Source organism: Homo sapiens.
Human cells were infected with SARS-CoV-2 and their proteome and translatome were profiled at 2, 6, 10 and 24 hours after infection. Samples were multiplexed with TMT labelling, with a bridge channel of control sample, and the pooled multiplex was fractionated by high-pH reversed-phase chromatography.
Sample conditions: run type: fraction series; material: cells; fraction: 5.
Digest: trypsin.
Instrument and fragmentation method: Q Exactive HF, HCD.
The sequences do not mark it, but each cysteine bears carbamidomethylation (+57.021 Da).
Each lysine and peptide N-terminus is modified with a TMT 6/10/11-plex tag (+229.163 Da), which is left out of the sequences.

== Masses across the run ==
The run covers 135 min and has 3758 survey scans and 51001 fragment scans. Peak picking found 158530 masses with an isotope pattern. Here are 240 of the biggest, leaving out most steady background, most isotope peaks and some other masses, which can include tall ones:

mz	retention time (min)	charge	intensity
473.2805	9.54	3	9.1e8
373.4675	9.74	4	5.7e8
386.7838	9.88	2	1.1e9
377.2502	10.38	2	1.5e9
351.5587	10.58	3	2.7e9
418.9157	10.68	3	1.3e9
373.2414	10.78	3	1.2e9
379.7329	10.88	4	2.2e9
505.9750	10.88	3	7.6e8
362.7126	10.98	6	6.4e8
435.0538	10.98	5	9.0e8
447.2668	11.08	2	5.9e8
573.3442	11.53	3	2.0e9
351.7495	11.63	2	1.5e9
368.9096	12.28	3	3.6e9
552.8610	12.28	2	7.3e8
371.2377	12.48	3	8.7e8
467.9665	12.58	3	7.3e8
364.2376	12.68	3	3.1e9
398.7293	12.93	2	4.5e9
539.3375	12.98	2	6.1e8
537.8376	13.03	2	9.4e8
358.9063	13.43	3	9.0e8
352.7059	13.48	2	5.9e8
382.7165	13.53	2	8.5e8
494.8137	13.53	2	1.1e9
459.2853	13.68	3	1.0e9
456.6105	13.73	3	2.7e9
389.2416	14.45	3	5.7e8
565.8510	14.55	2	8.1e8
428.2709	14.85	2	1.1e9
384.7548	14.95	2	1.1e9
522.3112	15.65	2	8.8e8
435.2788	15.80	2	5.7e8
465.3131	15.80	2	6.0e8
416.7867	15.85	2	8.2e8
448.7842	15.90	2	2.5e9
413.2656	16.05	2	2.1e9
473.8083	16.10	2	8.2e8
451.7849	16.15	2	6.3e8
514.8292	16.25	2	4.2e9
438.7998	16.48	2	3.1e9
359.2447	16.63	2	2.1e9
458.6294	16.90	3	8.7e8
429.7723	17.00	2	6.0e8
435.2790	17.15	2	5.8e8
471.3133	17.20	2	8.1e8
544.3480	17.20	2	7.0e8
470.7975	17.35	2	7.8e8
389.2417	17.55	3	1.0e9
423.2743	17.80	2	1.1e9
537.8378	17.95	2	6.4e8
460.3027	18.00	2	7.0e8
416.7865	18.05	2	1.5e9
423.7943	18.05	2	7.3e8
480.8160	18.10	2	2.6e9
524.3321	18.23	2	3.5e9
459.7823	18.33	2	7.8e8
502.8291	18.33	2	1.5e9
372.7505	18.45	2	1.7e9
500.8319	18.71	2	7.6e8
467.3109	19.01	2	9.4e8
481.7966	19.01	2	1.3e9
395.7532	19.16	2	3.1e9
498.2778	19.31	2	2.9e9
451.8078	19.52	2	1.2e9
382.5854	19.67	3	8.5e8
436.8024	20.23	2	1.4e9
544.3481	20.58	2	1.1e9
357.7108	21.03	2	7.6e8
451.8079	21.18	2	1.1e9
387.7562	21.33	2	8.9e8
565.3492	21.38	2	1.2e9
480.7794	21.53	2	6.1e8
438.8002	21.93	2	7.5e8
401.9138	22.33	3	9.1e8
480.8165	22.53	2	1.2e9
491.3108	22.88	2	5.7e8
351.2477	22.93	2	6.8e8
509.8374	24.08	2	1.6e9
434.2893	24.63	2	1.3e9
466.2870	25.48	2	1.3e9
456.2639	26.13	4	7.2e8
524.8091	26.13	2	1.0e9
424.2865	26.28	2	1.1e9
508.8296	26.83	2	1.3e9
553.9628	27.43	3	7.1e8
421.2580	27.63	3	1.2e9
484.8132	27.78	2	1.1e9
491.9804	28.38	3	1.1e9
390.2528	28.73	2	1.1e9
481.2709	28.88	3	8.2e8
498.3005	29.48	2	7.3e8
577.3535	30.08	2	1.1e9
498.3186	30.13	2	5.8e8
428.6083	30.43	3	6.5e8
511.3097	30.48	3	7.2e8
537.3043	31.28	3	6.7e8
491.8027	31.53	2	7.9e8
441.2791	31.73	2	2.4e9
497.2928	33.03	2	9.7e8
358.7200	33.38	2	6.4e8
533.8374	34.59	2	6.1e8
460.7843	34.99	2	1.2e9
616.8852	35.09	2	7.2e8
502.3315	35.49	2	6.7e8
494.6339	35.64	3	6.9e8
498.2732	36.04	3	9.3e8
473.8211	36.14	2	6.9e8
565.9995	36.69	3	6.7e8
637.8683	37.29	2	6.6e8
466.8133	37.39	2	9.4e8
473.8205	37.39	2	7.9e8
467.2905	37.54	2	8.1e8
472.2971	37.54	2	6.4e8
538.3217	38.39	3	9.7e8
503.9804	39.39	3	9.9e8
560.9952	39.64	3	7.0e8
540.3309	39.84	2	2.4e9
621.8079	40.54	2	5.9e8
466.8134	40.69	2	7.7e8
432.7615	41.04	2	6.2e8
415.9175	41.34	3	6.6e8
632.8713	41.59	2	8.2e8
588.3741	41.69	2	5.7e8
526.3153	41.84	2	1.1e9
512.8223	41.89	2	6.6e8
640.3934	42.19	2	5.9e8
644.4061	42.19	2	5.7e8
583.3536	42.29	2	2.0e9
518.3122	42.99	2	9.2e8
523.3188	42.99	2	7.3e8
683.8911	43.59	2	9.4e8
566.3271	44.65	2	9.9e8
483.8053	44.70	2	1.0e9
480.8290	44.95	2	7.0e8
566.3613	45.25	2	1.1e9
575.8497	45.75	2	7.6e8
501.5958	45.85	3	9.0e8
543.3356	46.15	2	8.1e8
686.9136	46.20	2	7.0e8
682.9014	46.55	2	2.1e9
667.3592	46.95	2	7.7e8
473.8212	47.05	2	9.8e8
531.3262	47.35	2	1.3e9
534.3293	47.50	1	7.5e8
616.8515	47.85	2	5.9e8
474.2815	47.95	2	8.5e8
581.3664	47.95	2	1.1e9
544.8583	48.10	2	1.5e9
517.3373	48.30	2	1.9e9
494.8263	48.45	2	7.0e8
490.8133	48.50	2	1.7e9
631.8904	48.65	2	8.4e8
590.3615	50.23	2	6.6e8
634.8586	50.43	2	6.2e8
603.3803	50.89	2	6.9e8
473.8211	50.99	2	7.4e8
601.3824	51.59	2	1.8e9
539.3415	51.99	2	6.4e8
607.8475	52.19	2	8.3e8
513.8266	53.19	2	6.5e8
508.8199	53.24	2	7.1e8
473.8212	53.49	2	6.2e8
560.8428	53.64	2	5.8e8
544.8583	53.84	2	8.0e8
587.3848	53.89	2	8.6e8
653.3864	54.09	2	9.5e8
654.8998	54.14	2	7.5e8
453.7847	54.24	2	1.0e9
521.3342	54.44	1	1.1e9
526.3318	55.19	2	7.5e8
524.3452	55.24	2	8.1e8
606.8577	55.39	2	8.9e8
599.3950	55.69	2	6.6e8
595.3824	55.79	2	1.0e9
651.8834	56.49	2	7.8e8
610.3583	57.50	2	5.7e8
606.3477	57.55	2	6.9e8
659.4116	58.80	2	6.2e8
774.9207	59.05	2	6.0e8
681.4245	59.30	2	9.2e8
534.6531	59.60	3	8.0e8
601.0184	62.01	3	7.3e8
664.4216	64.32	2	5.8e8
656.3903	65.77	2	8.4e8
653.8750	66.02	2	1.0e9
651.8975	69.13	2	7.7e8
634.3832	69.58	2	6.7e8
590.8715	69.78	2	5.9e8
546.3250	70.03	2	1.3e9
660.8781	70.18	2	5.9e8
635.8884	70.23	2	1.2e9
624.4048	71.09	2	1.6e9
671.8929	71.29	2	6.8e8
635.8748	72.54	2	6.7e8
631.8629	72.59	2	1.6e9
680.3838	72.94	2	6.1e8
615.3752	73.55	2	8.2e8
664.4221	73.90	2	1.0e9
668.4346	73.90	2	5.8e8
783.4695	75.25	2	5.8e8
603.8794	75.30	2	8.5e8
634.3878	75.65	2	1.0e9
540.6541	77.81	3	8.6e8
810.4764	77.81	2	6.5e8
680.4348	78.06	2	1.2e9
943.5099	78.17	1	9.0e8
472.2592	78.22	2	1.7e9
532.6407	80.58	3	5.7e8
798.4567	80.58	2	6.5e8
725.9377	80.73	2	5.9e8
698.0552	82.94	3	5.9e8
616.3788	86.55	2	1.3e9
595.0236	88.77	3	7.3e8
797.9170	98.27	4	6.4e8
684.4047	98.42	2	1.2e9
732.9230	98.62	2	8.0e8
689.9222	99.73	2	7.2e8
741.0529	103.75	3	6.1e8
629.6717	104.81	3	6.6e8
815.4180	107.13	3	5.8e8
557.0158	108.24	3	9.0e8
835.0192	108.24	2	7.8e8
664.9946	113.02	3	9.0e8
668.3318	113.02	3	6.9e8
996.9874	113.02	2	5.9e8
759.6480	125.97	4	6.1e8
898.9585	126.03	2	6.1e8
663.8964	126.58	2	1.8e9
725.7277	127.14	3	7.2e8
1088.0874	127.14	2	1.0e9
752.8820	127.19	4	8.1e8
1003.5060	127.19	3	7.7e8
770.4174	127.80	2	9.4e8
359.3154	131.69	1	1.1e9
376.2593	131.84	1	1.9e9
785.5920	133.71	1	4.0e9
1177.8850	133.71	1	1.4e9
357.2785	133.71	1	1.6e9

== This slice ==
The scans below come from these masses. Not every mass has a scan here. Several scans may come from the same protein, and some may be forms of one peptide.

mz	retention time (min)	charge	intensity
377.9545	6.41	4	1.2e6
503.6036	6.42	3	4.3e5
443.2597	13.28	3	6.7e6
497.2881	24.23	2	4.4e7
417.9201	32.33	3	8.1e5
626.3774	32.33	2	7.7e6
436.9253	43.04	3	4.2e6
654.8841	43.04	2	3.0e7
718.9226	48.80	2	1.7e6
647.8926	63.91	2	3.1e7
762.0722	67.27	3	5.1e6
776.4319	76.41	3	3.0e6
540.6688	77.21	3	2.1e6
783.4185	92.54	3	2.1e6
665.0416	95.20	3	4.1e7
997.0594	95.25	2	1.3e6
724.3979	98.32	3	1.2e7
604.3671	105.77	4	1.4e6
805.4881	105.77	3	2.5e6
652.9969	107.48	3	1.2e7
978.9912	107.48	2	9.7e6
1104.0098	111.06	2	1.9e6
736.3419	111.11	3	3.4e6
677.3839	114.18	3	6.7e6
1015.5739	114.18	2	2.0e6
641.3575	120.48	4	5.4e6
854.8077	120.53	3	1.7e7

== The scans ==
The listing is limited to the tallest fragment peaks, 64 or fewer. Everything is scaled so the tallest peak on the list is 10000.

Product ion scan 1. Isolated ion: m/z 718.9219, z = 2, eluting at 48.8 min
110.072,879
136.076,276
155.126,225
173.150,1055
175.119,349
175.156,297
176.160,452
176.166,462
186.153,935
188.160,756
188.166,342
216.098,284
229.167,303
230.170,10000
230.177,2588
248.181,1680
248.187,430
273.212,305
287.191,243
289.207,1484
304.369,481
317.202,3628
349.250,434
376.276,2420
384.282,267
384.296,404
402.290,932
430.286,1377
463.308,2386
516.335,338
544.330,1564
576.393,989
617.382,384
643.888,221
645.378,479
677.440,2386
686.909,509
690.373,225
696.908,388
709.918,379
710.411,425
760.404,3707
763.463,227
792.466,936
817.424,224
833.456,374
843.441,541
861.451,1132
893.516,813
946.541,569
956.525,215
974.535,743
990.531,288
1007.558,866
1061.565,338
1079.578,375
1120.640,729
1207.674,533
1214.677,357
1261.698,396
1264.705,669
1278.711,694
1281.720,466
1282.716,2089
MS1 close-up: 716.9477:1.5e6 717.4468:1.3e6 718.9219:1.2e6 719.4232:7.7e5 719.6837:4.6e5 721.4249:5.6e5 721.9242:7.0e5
Peak annotations: 216.098: int(NT), 230.170: tag ion, 289.207: a1+, 317.202: b1+, 376.276: y1+, 402.290: a2+, 430.286: b2+, 463.308: y2+, 516.335: a3+, 544.330: b3+, 576.393: y3+, 617.382: a4+, 645.378: b4+, 677.440: y4+, 709.918: precursor-H2O++, 710.411: precursor-NH3++, 760.404: b5+, 792.466: y5+, 833.456: a6+, 843.441: b6-H2O+, 861.451: b6+, 893.516: y6+, 946.541: a7+, 956.525: b7-H2O+, 974.535: b7+, 990.531: y7-NH3+, 1007.558: y7+, 1061.565: b8+, 1120.640: y8+
First choice: SINTDTLSK
P(correct): 0.99
Alternative assignments: none close
Source protein: Protein NEDD1 (NEDD1, Q8NHV4)

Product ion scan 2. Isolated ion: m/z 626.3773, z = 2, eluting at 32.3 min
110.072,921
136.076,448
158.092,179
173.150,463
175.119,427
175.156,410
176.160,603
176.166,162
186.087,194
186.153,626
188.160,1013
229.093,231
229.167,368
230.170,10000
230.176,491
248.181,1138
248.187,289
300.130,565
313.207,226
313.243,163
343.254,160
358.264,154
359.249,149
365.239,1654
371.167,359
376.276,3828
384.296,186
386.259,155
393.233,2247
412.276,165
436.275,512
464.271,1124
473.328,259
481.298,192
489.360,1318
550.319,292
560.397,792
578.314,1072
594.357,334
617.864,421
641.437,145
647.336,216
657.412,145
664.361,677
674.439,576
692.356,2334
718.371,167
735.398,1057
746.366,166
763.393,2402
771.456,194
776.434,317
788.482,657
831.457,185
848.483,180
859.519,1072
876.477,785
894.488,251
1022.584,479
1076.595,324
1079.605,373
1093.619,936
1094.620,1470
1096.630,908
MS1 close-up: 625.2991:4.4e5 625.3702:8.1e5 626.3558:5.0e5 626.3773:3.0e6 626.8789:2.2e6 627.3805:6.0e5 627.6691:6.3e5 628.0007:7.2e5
Peak annotations: 136.076: immonium Y, 158.092: int(AN-CO), 186.087: int(AN), 229.093: int(NN), 230.170: tag ion, 300.130: int(ANN), 358.264: y1-H2O+, 359.249: y1-NH3+, 365.239: a1+, 371.167: int(ANNA), 376.276: y1+, 393.233: b1+, 436.275: a2+, 464.271: b2+, 489.360: y2+, 550.319: a3+, 560.397: y3+, 578.314: b3+, 617.864: precursor-NH3++, 657.412: y4-NH3+, 664.361: a4+, 674.439: y4+, 692.356: b4+, 735.398: a5+, 746.366: b5-NH3+, 763.393: b5+, 771.456: y5-NH3+, 788.482: y5+, 848.483: a6+, 859.519: y6+, 876.477: b6+
First choice: YANNAIK
P(correct): 0.99
Alternative assignments: none close
Source protein: Phospholipid-transporting ATPase IC (ATP8B1, O43520)

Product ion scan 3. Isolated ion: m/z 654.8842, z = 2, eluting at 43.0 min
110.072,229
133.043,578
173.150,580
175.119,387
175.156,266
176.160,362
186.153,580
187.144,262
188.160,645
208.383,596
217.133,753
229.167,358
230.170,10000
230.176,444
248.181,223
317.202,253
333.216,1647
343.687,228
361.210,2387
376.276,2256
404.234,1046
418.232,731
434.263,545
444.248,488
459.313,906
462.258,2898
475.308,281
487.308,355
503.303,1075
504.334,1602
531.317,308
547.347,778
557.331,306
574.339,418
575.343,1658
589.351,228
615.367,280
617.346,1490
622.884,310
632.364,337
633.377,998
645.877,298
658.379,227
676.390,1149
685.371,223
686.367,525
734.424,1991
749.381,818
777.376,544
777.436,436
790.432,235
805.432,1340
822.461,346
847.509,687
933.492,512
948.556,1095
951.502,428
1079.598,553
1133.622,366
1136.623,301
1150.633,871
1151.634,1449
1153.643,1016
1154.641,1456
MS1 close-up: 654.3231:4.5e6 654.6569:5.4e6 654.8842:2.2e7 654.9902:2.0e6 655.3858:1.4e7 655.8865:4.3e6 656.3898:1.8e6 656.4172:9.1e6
Peak annotations: 230.170: tag ion, 333.216: a1+, 361.210: b1+, 376.276: y1+, 434.263: a2+, 444.248: b2-H2O+, 462.258: b2+, 487.308: y2-NH3+, 504.334: y2+, 547.347: a3+, 557.331: b3-H2O+, 575.343: b3+, 615.367: y3-H2O+, 633.377: y3+, 645.877: precursor-H2O++, 658.379: b4-H2O+, 676.390: b4+, 734.424: y4+, 777.436: a5+, 805.432: b5+, 847.509: y5+, 933.492: b6+, 948.556: y6+
First choice: MTITEQK
P(correct): 0.99
Alternative assignments: none close
Source protein: ATP-binding cassette sub-family D member 3 (ABCD3, P28288)

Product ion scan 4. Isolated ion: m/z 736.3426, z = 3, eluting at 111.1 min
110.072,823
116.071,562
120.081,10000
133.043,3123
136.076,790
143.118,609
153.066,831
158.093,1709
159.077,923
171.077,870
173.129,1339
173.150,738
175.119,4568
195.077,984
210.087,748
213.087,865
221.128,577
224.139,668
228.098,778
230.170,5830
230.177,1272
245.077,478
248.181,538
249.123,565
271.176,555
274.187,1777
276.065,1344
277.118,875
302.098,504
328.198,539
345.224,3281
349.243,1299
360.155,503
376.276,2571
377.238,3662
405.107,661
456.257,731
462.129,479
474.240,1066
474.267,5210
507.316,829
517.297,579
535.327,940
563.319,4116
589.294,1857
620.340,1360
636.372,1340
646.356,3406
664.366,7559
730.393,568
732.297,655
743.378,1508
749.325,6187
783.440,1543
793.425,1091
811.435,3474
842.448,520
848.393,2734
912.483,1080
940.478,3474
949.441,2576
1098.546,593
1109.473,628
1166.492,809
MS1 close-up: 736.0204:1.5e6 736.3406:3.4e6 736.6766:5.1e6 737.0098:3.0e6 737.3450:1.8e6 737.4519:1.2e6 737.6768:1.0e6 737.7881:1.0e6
Peak annotations: 120.081: immonium F, 133.043: immonium C(cam), 158.093: y1-NH3+, 159.077: int(TG), 175.119: y1+, 221.128: int(TF-CO), 230.170: tag ion, 245.077: int(DE), 249.123: int(TF), 271.176: y2-NH3+, 276.065: int(CD), 277.118: int(FE), 302.098: int(DEG), 328.198: y3-NH3+, 345.224: y3+, 349.243: a1+, 377.238: b1+, 405.107: int(CDE), 456.257: y4-H2O+, 462.129: int(CDEG), 474.267: y4+, 535.327: a2+, 563.319: b2+, 589.294: y5+, 636.372: a3+, 646.356: b3-H2O+, 664.366: b3+, 732.297: y6-NH3+, 749.325: y6+, 783.440: a4+, 793.425: b4-H2O+, 811.435: b4+, 848.393: y7+, 912.483: a5+, 940.478: b5+, 949.441: y8+, 1098.546: b7+, 1109.473: y9+, 1166.492: y10+
First choice: FWTFETGCTVCDEGLR
P(correct): 0.99
Alternative assignments: none close
Source protein: Procollagen-lysine,2-oxoglutarate 5-dioxygenase 1 (PLOD1, Q02809)

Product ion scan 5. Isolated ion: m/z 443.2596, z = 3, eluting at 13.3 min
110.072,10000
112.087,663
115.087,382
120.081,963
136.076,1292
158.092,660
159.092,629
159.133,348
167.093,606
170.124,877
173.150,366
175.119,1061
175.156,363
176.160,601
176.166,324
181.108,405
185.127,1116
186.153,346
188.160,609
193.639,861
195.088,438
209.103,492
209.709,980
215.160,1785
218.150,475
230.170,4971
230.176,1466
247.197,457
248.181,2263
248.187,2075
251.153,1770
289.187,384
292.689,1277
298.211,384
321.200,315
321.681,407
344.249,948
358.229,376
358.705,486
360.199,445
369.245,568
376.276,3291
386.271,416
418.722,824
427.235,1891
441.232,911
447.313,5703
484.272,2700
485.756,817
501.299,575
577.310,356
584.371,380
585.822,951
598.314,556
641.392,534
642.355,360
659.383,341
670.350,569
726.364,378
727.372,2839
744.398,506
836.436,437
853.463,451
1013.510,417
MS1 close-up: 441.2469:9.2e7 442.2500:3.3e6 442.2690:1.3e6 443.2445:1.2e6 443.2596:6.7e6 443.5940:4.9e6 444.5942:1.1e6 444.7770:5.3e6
Peak annotations: 110.072: immonium H, 112.087: immonium R-NH3, 159.092: immonium W, 167.093: int(GH-CO), 181.108: int(HA-CO), 193.639: b1++, 195.088: int(GH), 209.103: int(HA), 230.170: tag ion, 251.153: b2++, 292.689: y3++, 321.200: y4++, 376.276: y1+, 386.271: b1+, 441.232: b5++, 447.313: y2+, 484.272: b2-NH3+, 501.299: b2+, 584.371: y3+, 641.392: y4+, 659.383: a3+, 670.350: b3-NH3+, 727.372: b4-NH3+, 744.398: b4+
First choice: RDWGHAK
P(correct): 0.99
Alternative assignments: none close
Source protein: GDP-mannose 4,6 dehydratase (GMDS, O60547)

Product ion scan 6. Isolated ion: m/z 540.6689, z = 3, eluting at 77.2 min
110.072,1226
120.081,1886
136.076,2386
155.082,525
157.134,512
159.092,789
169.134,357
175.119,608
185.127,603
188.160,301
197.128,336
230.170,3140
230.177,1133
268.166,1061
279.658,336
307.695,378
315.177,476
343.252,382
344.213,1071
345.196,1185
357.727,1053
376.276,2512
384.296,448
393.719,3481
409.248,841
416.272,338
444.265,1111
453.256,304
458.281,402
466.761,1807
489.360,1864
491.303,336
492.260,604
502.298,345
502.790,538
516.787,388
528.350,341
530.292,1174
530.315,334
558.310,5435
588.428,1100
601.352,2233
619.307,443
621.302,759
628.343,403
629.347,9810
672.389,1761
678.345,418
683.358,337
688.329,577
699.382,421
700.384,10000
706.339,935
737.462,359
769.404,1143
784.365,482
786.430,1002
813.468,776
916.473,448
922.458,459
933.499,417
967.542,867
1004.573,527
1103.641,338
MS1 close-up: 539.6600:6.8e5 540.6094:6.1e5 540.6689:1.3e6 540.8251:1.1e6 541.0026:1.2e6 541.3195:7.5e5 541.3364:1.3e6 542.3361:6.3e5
Peak annotations: 120.081: immonium F, 230.170: tag ion, 307.695: b3++, 343.252: b1+, 376.276: y1+, 393.719: b5++, 489.360: y2+, 516.787: b7++, 588.428: y3+, 769.404: b5-NH3+, 786.430: b5+, 916.473: b6-NH3+, 933.499: b6+
First choice: IRDGDFVVLK
P(correct): 0.98
Alternative assignments: none close
Source protein: tRNA (adenine(58)-N(1))-methyltransferase non-catalytic subunit TRM6 (TRMT6, Q9UJA5)

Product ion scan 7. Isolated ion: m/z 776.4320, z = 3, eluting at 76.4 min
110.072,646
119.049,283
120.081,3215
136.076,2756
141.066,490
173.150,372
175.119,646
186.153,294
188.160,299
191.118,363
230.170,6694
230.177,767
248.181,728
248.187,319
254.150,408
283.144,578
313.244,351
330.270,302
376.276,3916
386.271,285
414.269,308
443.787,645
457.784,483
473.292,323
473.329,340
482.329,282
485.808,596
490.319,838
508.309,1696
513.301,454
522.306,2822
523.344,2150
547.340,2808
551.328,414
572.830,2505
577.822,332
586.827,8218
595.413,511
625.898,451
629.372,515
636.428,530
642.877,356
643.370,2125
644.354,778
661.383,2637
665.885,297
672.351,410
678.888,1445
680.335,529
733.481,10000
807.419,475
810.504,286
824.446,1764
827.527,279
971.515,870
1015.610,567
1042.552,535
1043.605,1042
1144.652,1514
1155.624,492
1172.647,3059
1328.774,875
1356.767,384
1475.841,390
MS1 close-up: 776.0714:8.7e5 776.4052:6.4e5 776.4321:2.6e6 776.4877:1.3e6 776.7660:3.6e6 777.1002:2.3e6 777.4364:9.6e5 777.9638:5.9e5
Peak annotations: 120.081: immonium F, 136.076: immonium Y, 230.170: tag ion, 376.276: y1+, 386.271: b1+, 414.269: b5++, 457.784: b6++, 473.292: y2-NH3+, 482.329: b2-NH3+, 490.319: y2+, 513.301: b7-H2O++, 522.306: b7++, 547.340: y3+, 577.822: b8-H2O++, 586.827: b8++, 595.413: b3-NH3+, 643.370: b9++, 644.354: y4-NH3+, 661.383: y4+, 678.888: b10++, 807.419: y5-NH3+, 810.504: b5-NH3+, 824.446: y5+, 827.527: b5+, 971.515: y6+, 1015.610: a7+, 1042.552: y7+, 1043.605: b7+, 1144.652: a8+, 1172.647: b8+, 1328.774: a10+, 1356.767: b10+
First choice: RLITNSEEIAFYNGNK
P(correct): 0.99
Alternative assignments: none close
Source protein: ATP-binding cassette sub-family D member 3 (ABCD3, P28288)

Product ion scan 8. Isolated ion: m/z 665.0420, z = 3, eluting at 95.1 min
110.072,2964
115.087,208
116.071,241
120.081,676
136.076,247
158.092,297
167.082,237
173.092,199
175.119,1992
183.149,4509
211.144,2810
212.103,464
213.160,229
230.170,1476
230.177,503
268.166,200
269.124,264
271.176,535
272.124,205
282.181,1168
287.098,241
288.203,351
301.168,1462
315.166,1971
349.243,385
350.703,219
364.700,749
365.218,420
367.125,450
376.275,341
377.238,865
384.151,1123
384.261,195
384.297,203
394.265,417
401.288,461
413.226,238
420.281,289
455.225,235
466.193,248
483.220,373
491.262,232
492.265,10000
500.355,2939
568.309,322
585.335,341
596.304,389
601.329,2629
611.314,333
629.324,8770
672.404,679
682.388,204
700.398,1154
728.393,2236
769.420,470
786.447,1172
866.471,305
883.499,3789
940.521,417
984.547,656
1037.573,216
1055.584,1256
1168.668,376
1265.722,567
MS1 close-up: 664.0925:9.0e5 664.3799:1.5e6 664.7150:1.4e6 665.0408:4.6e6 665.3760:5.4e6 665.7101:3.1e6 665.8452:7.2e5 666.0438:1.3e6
Peak annotations: 110.072: immonium H, 120.081: immonium F, 158.092: y1-NH3+, 173.092: int(AT), 175.119: y1+, 183.149: int(PL-CO), 211.144: int(PL), 212.103: int(PN), 213.160: int(VL), 230.170: tag ion, 269.124: int(PNG), 271.176: y2-NH3+, 272.124: int(GDV), 282.181: int(PLA), 287.098: int(NGD), 288.203: y2+, 315.166: b3++, 349.243: a1+, 364.700: b4++, 377.238: b1+, 384.151: int(PNGD), 384.261: y3-NH3+, 401.288: y3+, 413.226: b5++, 483.220: int(PNGDV), 492.265: b2+, 500.355: y4+, 596.304: int(PNGDVL), 601.329: a3+, 611.314: b3-H2O+, 629.324: b3+, 672.404: y6+, 700.398: a4+, 728.393: b4+, 769.420: y7-NH3+, 786.447: y7+, 866.471: y8-NH3+, 883.499: y8+, 984.547: y9+, 1037.573: y10-H2O+, 1055.584: y10+, 1168.668: y11+, 1265.722: y12+
First choice: FDHVPLATPNGDVLIR
P(correct): 0.99
Alternative assignments: none close
Source protein: ATP-binding cassette sub-family D member 3 (ABCD3, P28288)

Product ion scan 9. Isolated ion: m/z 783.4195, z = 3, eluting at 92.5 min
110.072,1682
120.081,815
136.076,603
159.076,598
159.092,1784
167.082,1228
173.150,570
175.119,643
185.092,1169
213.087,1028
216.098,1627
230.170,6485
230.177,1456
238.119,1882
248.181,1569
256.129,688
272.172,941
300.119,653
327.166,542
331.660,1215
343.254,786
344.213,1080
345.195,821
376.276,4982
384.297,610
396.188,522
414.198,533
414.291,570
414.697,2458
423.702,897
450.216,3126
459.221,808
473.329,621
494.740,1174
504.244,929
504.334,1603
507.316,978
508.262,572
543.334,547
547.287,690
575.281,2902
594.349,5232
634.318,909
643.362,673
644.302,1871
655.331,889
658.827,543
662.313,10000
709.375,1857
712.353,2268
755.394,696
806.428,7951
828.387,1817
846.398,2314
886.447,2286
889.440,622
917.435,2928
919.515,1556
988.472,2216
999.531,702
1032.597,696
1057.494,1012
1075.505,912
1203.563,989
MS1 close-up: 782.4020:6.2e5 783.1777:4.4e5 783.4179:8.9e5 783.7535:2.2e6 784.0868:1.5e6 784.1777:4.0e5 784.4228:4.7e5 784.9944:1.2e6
Peak annotations: 159.076: int(AS), 167.082: int(SP-H2O), 185.092: int(SP), 213.087: int(PD), 216.098: int(SQ), 230.170: tag ion, 238.119: int(ASP-H2O), 256.129: int(ASP), 300.119: int(PDS), 327.166: int(PSAA), 344.213: b1+, 376.276: y1+, 414.198: int(PSAAS), 504.244: b2+, 507.316: y2+, 547.287: a3+, 575.281: b3+, 594.349: y3+, 634.318: a4+, 644.302: b4-H2O+, 662.313: b4+, 709.375: y4+, 806.428: y5+, 828.387: b6-H2O+, 846.398: b6+, 889.440: a7+, 917.435: b7+, 919.515: y6+, 988.472: b8+, 1032.597: y7+, 1057.494: b9-H2O+, 1075.505: b9+, 1203.563: b10+
First choice: NCASPSAASQLILPDSMK
P(correct): 0.99
Alternative assignments: none close
Source protein: Protein transport protein Sec24D (SEC24D, O94855)

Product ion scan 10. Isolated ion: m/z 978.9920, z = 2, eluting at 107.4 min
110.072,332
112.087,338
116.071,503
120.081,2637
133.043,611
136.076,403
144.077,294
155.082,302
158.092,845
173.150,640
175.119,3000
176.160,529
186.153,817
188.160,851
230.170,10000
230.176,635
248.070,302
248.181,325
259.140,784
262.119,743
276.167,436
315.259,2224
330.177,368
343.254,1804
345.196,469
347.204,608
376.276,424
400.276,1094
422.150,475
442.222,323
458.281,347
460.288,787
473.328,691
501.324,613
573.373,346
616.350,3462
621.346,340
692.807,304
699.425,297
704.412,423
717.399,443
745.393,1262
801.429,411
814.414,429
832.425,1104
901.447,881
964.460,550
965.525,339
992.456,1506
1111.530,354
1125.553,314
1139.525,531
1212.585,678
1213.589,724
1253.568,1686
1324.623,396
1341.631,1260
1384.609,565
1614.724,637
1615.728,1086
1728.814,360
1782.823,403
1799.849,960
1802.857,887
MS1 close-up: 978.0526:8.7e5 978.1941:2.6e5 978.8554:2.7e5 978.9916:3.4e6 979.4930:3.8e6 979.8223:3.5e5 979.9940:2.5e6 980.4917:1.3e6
Peak annotations: 112.087: immonium R-NH3, 120.081: immonium F, 133.043: immonium C(cam), 158.092: y1-NH3+, 175.119: y1+, 230.170: tag ion, 248.070: int(SC), 259.140: y2-NH3+, 262.119: int(FN), 276.167: y2+, 315.259: a1+, 330.177: y3-NH3+, 343.254: b1+, 347.204: y3+, 400.276: b2+, 422.150: int(CFN), 460.288: y4+, 473.328: a3+, 501.324: b3+, 573.373: y5+, 616.350: b4+, 704.412: y6+, 717.399: a5+, 745.393: b5+, 801.429: y7-NH3+, 814.414: b6-H2O+, 832.425: b6+, 964.460: a7+, 965.525: y8+, 992.456: b7+, 1111.530: a8+, 1125.553: y9+, 1139.525: b8+, 1212.585: y10+, 1213.589: y10+ M+1, 1253.568: b9+, 1341.631: y11+, 1384.609: b10+, 1614.724: y14+, 1615.728: y14+ M+1
First choice: LGTDESCFNMILATR
P(correct): 0.99
Alternative assignments: none close
Source protein: Annexin A7 (ANXA7, P20073)

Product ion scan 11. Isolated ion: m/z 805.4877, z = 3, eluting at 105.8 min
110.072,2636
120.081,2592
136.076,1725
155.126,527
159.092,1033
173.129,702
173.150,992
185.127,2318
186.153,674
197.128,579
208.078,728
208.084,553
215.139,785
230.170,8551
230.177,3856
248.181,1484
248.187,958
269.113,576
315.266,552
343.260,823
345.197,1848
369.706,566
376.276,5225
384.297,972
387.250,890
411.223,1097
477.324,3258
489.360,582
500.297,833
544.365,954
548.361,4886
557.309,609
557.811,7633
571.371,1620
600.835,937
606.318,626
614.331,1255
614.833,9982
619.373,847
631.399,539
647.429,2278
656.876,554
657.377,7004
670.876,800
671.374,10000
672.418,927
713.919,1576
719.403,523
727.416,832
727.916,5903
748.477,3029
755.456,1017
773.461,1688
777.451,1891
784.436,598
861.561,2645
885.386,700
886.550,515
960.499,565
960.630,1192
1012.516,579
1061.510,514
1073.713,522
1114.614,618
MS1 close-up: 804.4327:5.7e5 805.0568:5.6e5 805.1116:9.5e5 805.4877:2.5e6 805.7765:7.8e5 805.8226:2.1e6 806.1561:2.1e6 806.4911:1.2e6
Peak annotations: 197.128: int(LT-H2O), 215.139: int(LT), 230.170: tag ion, 345.197: b1+, 376.276: y1+, 387.250: b3++, 477.324: y2+, 500.297: b5++, 548.361: y3+, 557.811: b6++, 606.318: b7-NH3++, 614.833: b7++, 647.429: y4+, 671.374: b8++, 719.403: b9-NH3++, 727.916: b9++, 748.477: y5+, 777.451: b10++, 861.561: y6+, 960.630: y7+, 1073.713: y8+, 1114.614: b6+
First choice: DAKPEDNLLVLTVATK
P(correct): 0.99
Alternative assignments: none close
Source protein: Procollagen-lysine,2-oxoglutarate 5-dioxygenase 1 (PLOD1, Q02809)

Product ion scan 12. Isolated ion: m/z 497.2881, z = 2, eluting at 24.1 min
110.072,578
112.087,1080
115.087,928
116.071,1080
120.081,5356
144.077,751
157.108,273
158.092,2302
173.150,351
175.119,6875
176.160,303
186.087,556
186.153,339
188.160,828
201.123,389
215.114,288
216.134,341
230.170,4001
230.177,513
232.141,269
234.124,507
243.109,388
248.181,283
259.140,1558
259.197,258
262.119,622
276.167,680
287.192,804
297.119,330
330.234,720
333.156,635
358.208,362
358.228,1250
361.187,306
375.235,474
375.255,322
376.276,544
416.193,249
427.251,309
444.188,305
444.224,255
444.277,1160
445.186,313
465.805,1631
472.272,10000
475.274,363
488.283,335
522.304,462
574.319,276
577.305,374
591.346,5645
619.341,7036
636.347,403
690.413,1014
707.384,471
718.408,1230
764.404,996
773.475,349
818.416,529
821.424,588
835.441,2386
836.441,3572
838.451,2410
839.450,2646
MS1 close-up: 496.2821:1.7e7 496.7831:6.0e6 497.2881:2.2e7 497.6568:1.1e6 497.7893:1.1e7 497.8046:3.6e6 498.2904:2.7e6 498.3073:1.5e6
Peak annotations: 112.087: immonium R-NH3, 120.081: immonium F, 157.108: y1-H2O+, 158.092: y1-NH3+, 175.119: y1+, 186.087: int(AN), 201.123: int(VT), 230.170: tag ion, 234.124: int(NF-CO), 259.140: y2-NH3+, 259.197: a1+, 262.119: int(NF), 276.167: y2+, 287.192: b1+, 330.234: a2+, 333.156: int(ANF), 358.208: y3-NH3+, 358.228: b2+, 361.187: int(NFV), 375.235: y3+, 444.277: a3+, 472.272: b3+, 488.283: precursor-H2O++, 522.304: y4+, 591.346: a4+, 619.341: b4+, 636.347: y5+, 690.413: a5+, 707.384: y6+, 718.408: b5+
First choice: GANFVTR
P(correct): 0.99
Alternative assignments: none close
Source protein: GDP-mannose 4,6 dehydratase (GMDS, O60547)

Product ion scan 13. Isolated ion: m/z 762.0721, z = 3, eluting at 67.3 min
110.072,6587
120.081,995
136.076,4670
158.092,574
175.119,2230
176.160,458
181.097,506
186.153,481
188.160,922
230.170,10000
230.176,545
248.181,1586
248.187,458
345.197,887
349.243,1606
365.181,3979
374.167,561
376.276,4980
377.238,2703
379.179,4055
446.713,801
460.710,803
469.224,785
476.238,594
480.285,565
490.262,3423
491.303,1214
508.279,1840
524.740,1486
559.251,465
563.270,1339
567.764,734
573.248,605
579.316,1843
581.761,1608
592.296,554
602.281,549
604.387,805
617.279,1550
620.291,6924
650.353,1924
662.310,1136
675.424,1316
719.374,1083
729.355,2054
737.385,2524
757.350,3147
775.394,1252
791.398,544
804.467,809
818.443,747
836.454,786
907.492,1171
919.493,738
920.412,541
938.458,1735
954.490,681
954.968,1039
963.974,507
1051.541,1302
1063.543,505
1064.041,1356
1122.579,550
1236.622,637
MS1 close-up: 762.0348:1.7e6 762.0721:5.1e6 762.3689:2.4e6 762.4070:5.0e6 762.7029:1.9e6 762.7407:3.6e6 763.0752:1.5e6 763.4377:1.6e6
Peak annotations: 120.081: immonium F, 230.170: tag ion, 349.243: a1+, 374.167: int(ASTN), 376.276: y1+, 377.238: b1+, 480.285: a2+, 491.303: y2+, 508.279: b2+, 579.316: b3+, 604.387: y3+, 650.353: b4+, 675.424: y4+, 719.374: b5-H2O+, 737.385: b5+, 804.467: y5+, 818.443: b6-H2O+, 836.454: b6+, 907.492: b7+, 919.493: y6+, 954.490: y16++, 954.968: b16++
First choice: FMAASVASTNRDEALDK
P(correct): 0.99
Alternative assignments: none close
Source protein: Phospholipid-transporting ATPase IC (ATP8B1, O43520)

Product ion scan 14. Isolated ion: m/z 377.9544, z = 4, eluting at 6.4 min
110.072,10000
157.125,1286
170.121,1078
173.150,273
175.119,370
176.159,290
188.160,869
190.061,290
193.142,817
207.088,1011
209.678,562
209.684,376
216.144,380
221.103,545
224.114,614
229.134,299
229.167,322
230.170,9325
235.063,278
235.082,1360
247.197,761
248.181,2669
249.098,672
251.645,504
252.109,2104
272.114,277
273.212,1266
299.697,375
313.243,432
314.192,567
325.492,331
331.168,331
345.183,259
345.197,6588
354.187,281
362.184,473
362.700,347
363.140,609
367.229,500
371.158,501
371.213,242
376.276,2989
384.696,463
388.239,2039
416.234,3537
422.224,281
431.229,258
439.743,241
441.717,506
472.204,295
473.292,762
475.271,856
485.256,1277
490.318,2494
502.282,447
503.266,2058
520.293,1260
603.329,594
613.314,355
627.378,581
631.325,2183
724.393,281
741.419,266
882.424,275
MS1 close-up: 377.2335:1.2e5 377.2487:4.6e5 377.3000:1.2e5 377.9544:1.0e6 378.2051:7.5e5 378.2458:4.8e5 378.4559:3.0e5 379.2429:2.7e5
Peak annotations: 110.072: immonium H, 224.114: int(HN-CO), 230.170: tag ion, 252.109: int(HN), 314.192: y3++, 345.197: b1+, 362.700: y4-NH3++, 371.213: y4++, 376.276: y1+, 384.696: b5++, 388.239: a2+, 416.234: b2+, 431.229: y5-NH3++, 439.743: y5++, 441.717: b6++, 473.292: y2-NH3+, 475.271: a3+, 485.256: b3-H2O+, 490.318: y2+, 503.266: b3+, 603.329: a4+, 613.314: b4-H2O+, 627.378: y3+, 631.325: b4+, 724.393: y4-NH3+, 741.419: y4+, 882.424: b6+
First choice: DASQHNHNK
P(correct): 0.99
Alternative assignments: none close
Source protein: Phospholipid-transporting ATPase IC (ATP8B1, O43520)

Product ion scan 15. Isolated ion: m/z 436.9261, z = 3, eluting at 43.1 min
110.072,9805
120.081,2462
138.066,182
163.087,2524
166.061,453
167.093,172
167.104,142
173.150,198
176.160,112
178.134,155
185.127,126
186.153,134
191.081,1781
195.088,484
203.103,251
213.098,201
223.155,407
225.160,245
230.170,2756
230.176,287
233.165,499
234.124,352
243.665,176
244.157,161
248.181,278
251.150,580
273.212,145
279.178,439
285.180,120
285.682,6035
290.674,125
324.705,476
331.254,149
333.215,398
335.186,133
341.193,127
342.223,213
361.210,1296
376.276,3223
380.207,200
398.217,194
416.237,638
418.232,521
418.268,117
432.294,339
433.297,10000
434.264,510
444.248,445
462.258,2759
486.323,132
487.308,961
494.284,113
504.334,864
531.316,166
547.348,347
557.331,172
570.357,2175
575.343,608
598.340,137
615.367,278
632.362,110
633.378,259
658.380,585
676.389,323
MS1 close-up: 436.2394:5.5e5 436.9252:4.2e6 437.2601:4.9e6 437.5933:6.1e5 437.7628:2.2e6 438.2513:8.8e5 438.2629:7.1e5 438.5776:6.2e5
Same neutral mass as scan 3, in a different charge state and at about the same time. The peaks in common include scan 3's b1+, b2+, b3+, b4+, y1+, y2+ and y3+.
Peak annotations: 230.170: tag ion, 244.157: y2-NH3++, 333.215: a1+, 361.210: b1+, 376.276: y1+, 434.264: a2+, 444.248: b2-H2O+, 462.258: b2+, 486.323: y2-H2O+, 487.308: y2-NH3+, 504.334: y2+, 547.348: a3+, 557.331: b3-H2O+, 575.343: b3+, 615.367: y3-H2O+, 633.378: y3+, 658.380: b4-H2O+, 676.389: b4+
First choice: MTITEQK
P(correct): 0.99
Alternative assignments: none close
Source protein: ATP-binding cassette sub-family D member 3 (ABCD3, P28288)

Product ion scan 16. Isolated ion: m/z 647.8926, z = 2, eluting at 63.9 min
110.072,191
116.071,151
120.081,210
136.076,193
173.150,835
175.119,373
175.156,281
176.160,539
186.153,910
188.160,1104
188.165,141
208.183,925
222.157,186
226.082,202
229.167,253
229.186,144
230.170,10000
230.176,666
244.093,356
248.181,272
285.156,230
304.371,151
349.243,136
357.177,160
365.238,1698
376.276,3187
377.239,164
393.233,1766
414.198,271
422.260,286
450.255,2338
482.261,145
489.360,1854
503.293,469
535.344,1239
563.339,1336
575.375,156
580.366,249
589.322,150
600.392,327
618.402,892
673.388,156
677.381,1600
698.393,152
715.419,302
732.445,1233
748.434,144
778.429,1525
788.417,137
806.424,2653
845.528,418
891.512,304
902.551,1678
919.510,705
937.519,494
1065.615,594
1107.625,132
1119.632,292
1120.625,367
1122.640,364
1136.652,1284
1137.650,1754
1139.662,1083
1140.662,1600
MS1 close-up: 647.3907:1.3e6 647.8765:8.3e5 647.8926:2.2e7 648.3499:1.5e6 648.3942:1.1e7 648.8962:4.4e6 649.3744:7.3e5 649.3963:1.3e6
Peak annotations: 136.076: immonium Y, 226.082: int(NE-H2O), 230.170: tag ion, 244.093: int(NE), 285.156: int(GLN), 357.177: int(LNE), 365.238: a1+, 376.276: y1+, 393.233: b1+, 414.198: int(GLNE), 422.260: a2+, 450.255: b2+, 489.360: y2+, 535.344: a3+, 563.339: b3+, 600.392: y3-H2O+, 618.402: y3+, 677.381: b4+, 715.419: y4-NH3+, 732.445: y4+, 778.429: a5+, 788.417: b5-H2O+, 806.424: b5+, 845.528: y5+, 891.512: a6+, 902.551: y6+, 919.510: b6+
First choice: YGLNELK
P(correct): 0.99
Alternative assignments: none close
Source protein: ATP-binding cassette sub-family D member 3 (ABCD3, P28288)

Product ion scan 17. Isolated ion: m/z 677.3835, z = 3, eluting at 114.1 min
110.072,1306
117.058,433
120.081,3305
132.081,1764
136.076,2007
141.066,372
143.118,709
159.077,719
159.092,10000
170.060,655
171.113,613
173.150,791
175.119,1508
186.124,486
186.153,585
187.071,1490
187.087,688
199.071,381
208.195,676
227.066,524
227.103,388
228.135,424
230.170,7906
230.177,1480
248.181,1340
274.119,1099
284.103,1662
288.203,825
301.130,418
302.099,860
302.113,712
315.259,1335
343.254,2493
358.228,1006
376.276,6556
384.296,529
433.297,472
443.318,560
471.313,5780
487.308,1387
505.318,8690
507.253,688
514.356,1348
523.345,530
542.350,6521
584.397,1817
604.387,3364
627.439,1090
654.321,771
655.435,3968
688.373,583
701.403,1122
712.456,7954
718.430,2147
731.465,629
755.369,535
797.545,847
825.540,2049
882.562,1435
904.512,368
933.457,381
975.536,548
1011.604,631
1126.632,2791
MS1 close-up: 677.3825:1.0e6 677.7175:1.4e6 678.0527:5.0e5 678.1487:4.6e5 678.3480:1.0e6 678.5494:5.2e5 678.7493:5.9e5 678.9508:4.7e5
Peak annotations: 143.118: int(LG-CO), 159.077: int(GE-CO), 159.092: immonium W, 171.113: int(LG), 187.071: int(GE), 228.135: int(GLG), 230.170: tag ion, 274.119: int(DW-CO), 301.130: int(WN), 302.099: int(GED), 302.113: int(DW), 315.259: a1+, 343.254: b1+, 376.276: y1+, 443.318: a2+, 471.313: b2+, 487.308: y2-H2O+, 505.318: y2+, 514.356: a3+, 542.350: b3+, 604.387: y3+, 627.439: a4+, 655.435: b4+, 701.403: y4-NH3+, 712.456: b5+, 718.430: y4+, 797.545: a6+, 825.540: b6+, 882.562: b7+, 904.512: y5+, 1011.604: b8+, 1126.632: b9+
First choice: IQALGLGEDWNVEK
P(correct): 0.99
Alternative assignments: none close
Source protein: Procollagen-lysine,2-oxoglutarate 5-dioxygenase 1 (PLOD1, Q02809)

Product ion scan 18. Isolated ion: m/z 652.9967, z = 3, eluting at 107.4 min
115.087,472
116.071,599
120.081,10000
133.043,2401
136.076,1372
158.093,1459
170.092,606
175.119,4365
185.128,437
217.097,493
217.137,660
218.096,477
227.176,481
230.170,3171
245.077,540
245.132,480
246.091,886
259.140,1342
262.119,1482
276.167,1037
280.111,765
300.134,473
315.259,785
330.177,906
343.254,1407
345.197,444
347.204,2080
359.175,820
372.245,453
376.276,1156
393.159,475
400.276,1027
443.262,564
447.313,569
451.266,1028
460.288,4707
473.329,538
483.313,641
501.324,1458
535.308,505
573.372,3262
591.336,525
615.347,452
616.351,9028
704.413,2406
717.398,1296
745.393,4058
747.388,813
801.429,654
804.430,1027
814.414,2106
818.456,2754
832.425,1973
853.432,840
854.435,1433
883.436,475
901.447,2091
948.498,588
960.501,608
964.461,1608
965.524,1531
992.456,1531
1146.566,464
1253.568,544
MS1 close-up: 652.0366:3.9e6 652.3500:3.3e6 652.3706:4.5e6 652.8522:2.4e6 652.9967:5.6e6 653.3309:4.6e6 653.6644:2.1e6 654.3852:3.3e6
Same neutral mass as scan 10, in a different charge state and at about the same time. Shared peaks include scan 10's b9+, y1+, y2+, y3+, y4+, y5+, y6+ and y8+.
Peak annotations: 120.081: immonium F, 133.043: immonium C(cam), 158.093: y1-NH3+, 175.119: y1+, 185.128: int(LA), 217.137: int(MI-CO), 218.096: int(NM-CO), 227.176: int(IL), 230.170: tag ion, 245.077: int(DE), 245.132: int(MI), 246.091: int(NM), 259.140: y2-NH3+, 262.119: int(FN), 276.167: y2+, 315.259: a1+, 330.177: y3-NH3+, 343.254: b1+, 347.204: y3+, 359.175: int(NMI), 393.159: int(FNM), 400.276: b2+, 443.262: y4-NH3+, 460.288: y4+, 473.329: a3+, 483.313: b3-H2O+, 501.324: b3+, 573.372: y5+, 616.351: b4+, 704.413: y6+, 717.398: a5+, 745.393: b5+, 801.429: y7-NH3+, 804.430: a6+, 814.414: b6-H2O+, 818.456: y7+, 832.425: b6+, 948.498: y8-NH3+, 964.461: a7+, 965.524: y8+, 992.456: b7+, 1253.568: b9+
First choice: LGTDESCFNMILATR
P(correct): 0.99
Alternative assignments: none close
Source protein: Annexin A7 (ANXA7, P20073)

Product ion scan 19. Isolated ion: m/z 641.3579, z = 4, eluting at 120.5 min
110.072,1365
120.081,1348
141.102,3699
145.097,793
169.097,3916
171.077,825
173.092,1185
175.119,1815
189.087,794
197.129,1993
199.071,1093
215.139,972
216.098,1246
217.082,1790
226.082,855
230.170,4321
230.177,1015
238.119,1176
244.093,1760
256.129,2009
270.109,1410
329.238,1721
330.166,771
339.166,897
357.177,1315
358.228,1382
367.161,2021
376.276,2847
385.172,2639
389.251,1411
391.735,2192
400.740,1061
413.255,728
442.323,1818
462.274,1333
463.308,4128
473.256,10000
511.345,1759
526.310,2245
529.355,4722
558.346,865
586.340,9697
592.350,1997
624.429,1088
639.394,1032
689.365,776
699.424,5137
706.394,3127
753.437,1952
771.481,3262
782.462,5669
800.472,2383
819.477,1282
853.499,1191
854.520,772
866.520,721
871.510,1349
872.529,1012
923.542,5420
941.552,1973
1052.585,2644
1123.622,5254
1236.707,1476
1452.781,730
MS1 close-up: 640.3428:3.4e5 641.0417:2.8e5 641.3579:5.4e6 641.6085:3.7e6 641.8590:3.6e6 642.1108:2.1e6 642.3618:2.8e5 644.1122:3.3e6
Peak annotations: 110.072: immonium H, 141.102: int(AP-CO), 145.097: int(TA-CO), 169.097: int(AP), 173.092: int(TA), 175.119: y1+, 189.087: int(SE-CO), 197.129: int(LT-H2O), 199.071: int(SE-H2O), 215.139: int(LT), 217.082: int(SE), 230.170: tag ion, 238.119: int(PAS-H2O), 256.129: int(PAS), 330.166: int(SEI), 358.228: b1+, 385.172: int(PASE), 389.251: y3+, 462.274: y8++, 473.256: b2+, 526.310: y4+, 558.346: a3+, 586.340: b3+, 639.394: y5+, 699.424: b4+, 753.437: y6+, 782.462: b5-H2O+, 800.472: b5+, 853.499: b6-H2O+, 866.520: y7+, 871.510: b6+, 923.542: y8+, 1052.585: y9+, 1123.622: y10+, 1236.707: y11+, 1452.781: y13+
First choice: QDLLTAAPASEIAEGLNLHTIR
P(correct): 0.99
Alternative assignments: none close
Source protein: ADP-ribosylation factor-like protein 3 (ARL3, P36405)

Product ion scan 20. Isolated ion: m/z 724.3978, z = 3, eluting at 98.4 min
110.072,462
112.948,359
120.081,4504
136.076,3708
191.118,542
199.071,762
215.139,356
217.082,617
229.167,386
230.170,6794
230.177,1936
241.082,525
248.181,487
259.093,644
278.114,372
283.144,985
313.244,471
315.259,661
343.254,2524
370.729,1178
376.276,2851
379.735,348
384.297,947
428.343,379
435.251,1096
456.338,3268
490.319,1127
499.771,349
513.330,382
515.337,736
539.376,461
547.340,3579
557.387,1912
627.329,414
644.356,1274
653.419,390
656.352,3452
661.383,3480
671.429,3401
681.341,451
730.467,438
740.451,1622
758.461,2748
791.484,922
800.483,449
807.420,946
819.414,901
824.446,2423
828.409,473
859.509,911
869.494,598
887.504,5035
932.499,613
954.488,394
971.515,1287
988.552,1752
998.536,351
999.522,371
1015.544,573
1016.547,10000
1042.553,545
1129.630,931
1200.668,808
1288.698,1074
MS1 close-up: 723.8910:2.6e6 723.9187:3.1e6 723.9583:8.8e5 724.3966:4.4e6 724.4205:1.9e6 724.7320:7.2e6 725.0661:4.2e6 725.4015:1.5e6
Relative to scan 7, the neutral mass is about 156.10 Da lighter. The peaks in common include that scan's y1+, y2+, y3+, y4+, y5+, y6+ and y7+. Moved by the same mass: scan 7's b5+ to 671.429 (b4+ here), b7+ to 887.504 (b6+ here), b8+ to 1016.547 (b7+ here), b10+ to 1200.668 (b9+ here).
Peak annotations: 120.081: immonium F, 136.076: immonium Y, 199.071: int(SE-H2O), 215.139: int(IT), 217.082: int(SE), 230.170: tag ion, 241.082: int(EE-H2O), 259.093: int(EE), 278.114: int(YN), 315.259: a1+, 343.254: b1+, 376.276: y1+, 428.343: a2+, 456.338: b2+, 490.319: y2+, 539.376: b3-H2O+, 547.340: y3+, 557.387: b3+, 644.356: y4-NH3+, 653.419: b4-H2O+, 661.383: y4+, 671.429: b4+, 730.467: a5+, 740.451: b5-H2O+, 758.461: b5+, 807.420: y5-NH3+, 824.446: y5+, 859.509: a6+, 869.494: b6-H2O+, 887.504: b6+, 954.488: y6-NH3+, 971.515: y6+, 988.552: a7+, 998.536: b7-H2O+, 999.522: b7-NH3+, 1016.547: b7+, 1042.553: y7+, 1129.630: b8+, 1200.668: b9+
First choice: LITNSEEIAFYNGNK
P(correct): 0.99
Alternative assignments: none close
Source protein: ATP-binding cassette sub-family D member 3 (ABCD3, P28288)

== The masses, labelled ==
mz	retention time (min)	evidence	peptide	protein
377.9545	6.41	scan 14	DASQHNHNK	ATP8B1
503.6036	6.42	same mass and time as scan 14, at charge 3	DASQHNHNK	ATP8B1
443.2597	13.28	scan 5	RDWGHAK	GMDS
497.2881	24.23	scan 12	GANFVTR	GMDS
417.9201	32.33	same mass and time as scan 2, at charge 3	YANNAIK	ATP8B1
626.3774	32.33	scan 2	YANNAIK	ATP8B1
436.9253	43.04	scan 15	MTITEQK	ABCD3
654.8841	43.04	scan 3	MTITEQK	ABCD3
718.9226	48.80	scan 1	SINTDTLSK	NEDD1
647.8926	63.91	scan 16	YGLNELK	ABCD3
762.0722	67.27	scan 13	FMAASVASTNRDEALDK	ATP8B1
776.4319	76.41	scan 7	RLITNSEEIAFYNGNK	ABCD3
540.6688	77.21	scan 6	IRDGDFVVLK	TRMT6
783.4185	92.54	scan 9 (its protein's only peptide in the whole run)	NCASPSAASQLILPDSMK	SEC24D (rests on one peptide)
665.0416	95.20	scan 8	FDHVPLATPNGDVLIR	ABCD3
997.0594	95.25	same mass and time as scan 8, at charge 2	FDHVPLATPNGDVLIR	ABCD3
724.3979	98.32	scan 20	LITNSEEIAFYNGNK	ABCD3
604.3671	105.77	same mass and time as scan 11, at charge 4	DAKPEDNLLVLTVATK	PLOD1
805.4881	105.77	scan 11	DAKPEDNLLVLTVATK	PLOD1
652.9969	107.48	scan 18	LGTDESCFNMILATR	ANXA7
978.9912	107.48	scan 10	LGTDESCFNMILATR	ANXA7
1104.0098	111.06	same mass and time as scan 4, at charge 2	FWTFETGCTVCDEGLR	PLOD1
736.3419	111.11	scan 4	FWTFETGCTVCDEGLR	PLOD1
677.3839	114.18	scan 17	IQALGLGEDWNVEK	PLOD1
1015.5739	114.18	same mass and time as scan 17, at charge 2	IQALGLGEDWNVEK	PLOD1
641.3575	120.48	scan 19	QDLLTAAPASEIAEGLNLHTIR	ARL3
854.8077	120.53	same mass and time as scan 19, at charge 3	QDLLTAAPASEIAEGLNLHTIR	ARL3

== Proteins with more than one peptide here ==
- Scans 2, 13 and 14: 3 peptides of Phospholipid-transporting ATPase IC (ATP8B1, O43520). These scans cover residues 92-98, 481-489 and 673-689 of its 1251 residues.
- Scans 3, 7, 8, 15, 16 and 20: 5 peptides of ATP-binding cassette sub-family D member 3 (ABCD3, P28288). These scans cover residues 145-151, 254-260, 271-286 and 442-457 of its 659 residues.
- Scans 4, 11 and 17: 3 peptides of Procollagen-lysine,2-oxoglutarate 5-dioxygenase 1 (PLOD1, Q02809). These scans cover residues 21-36, 55-68 and 260-275 of its 727 residues.
- Scans 5 and 12: 2 peptides of GDP-mannose 4,6 dehydratase (GMDS, O60547). These scans cover residues 215-221 and 247-253 of its 372 residues.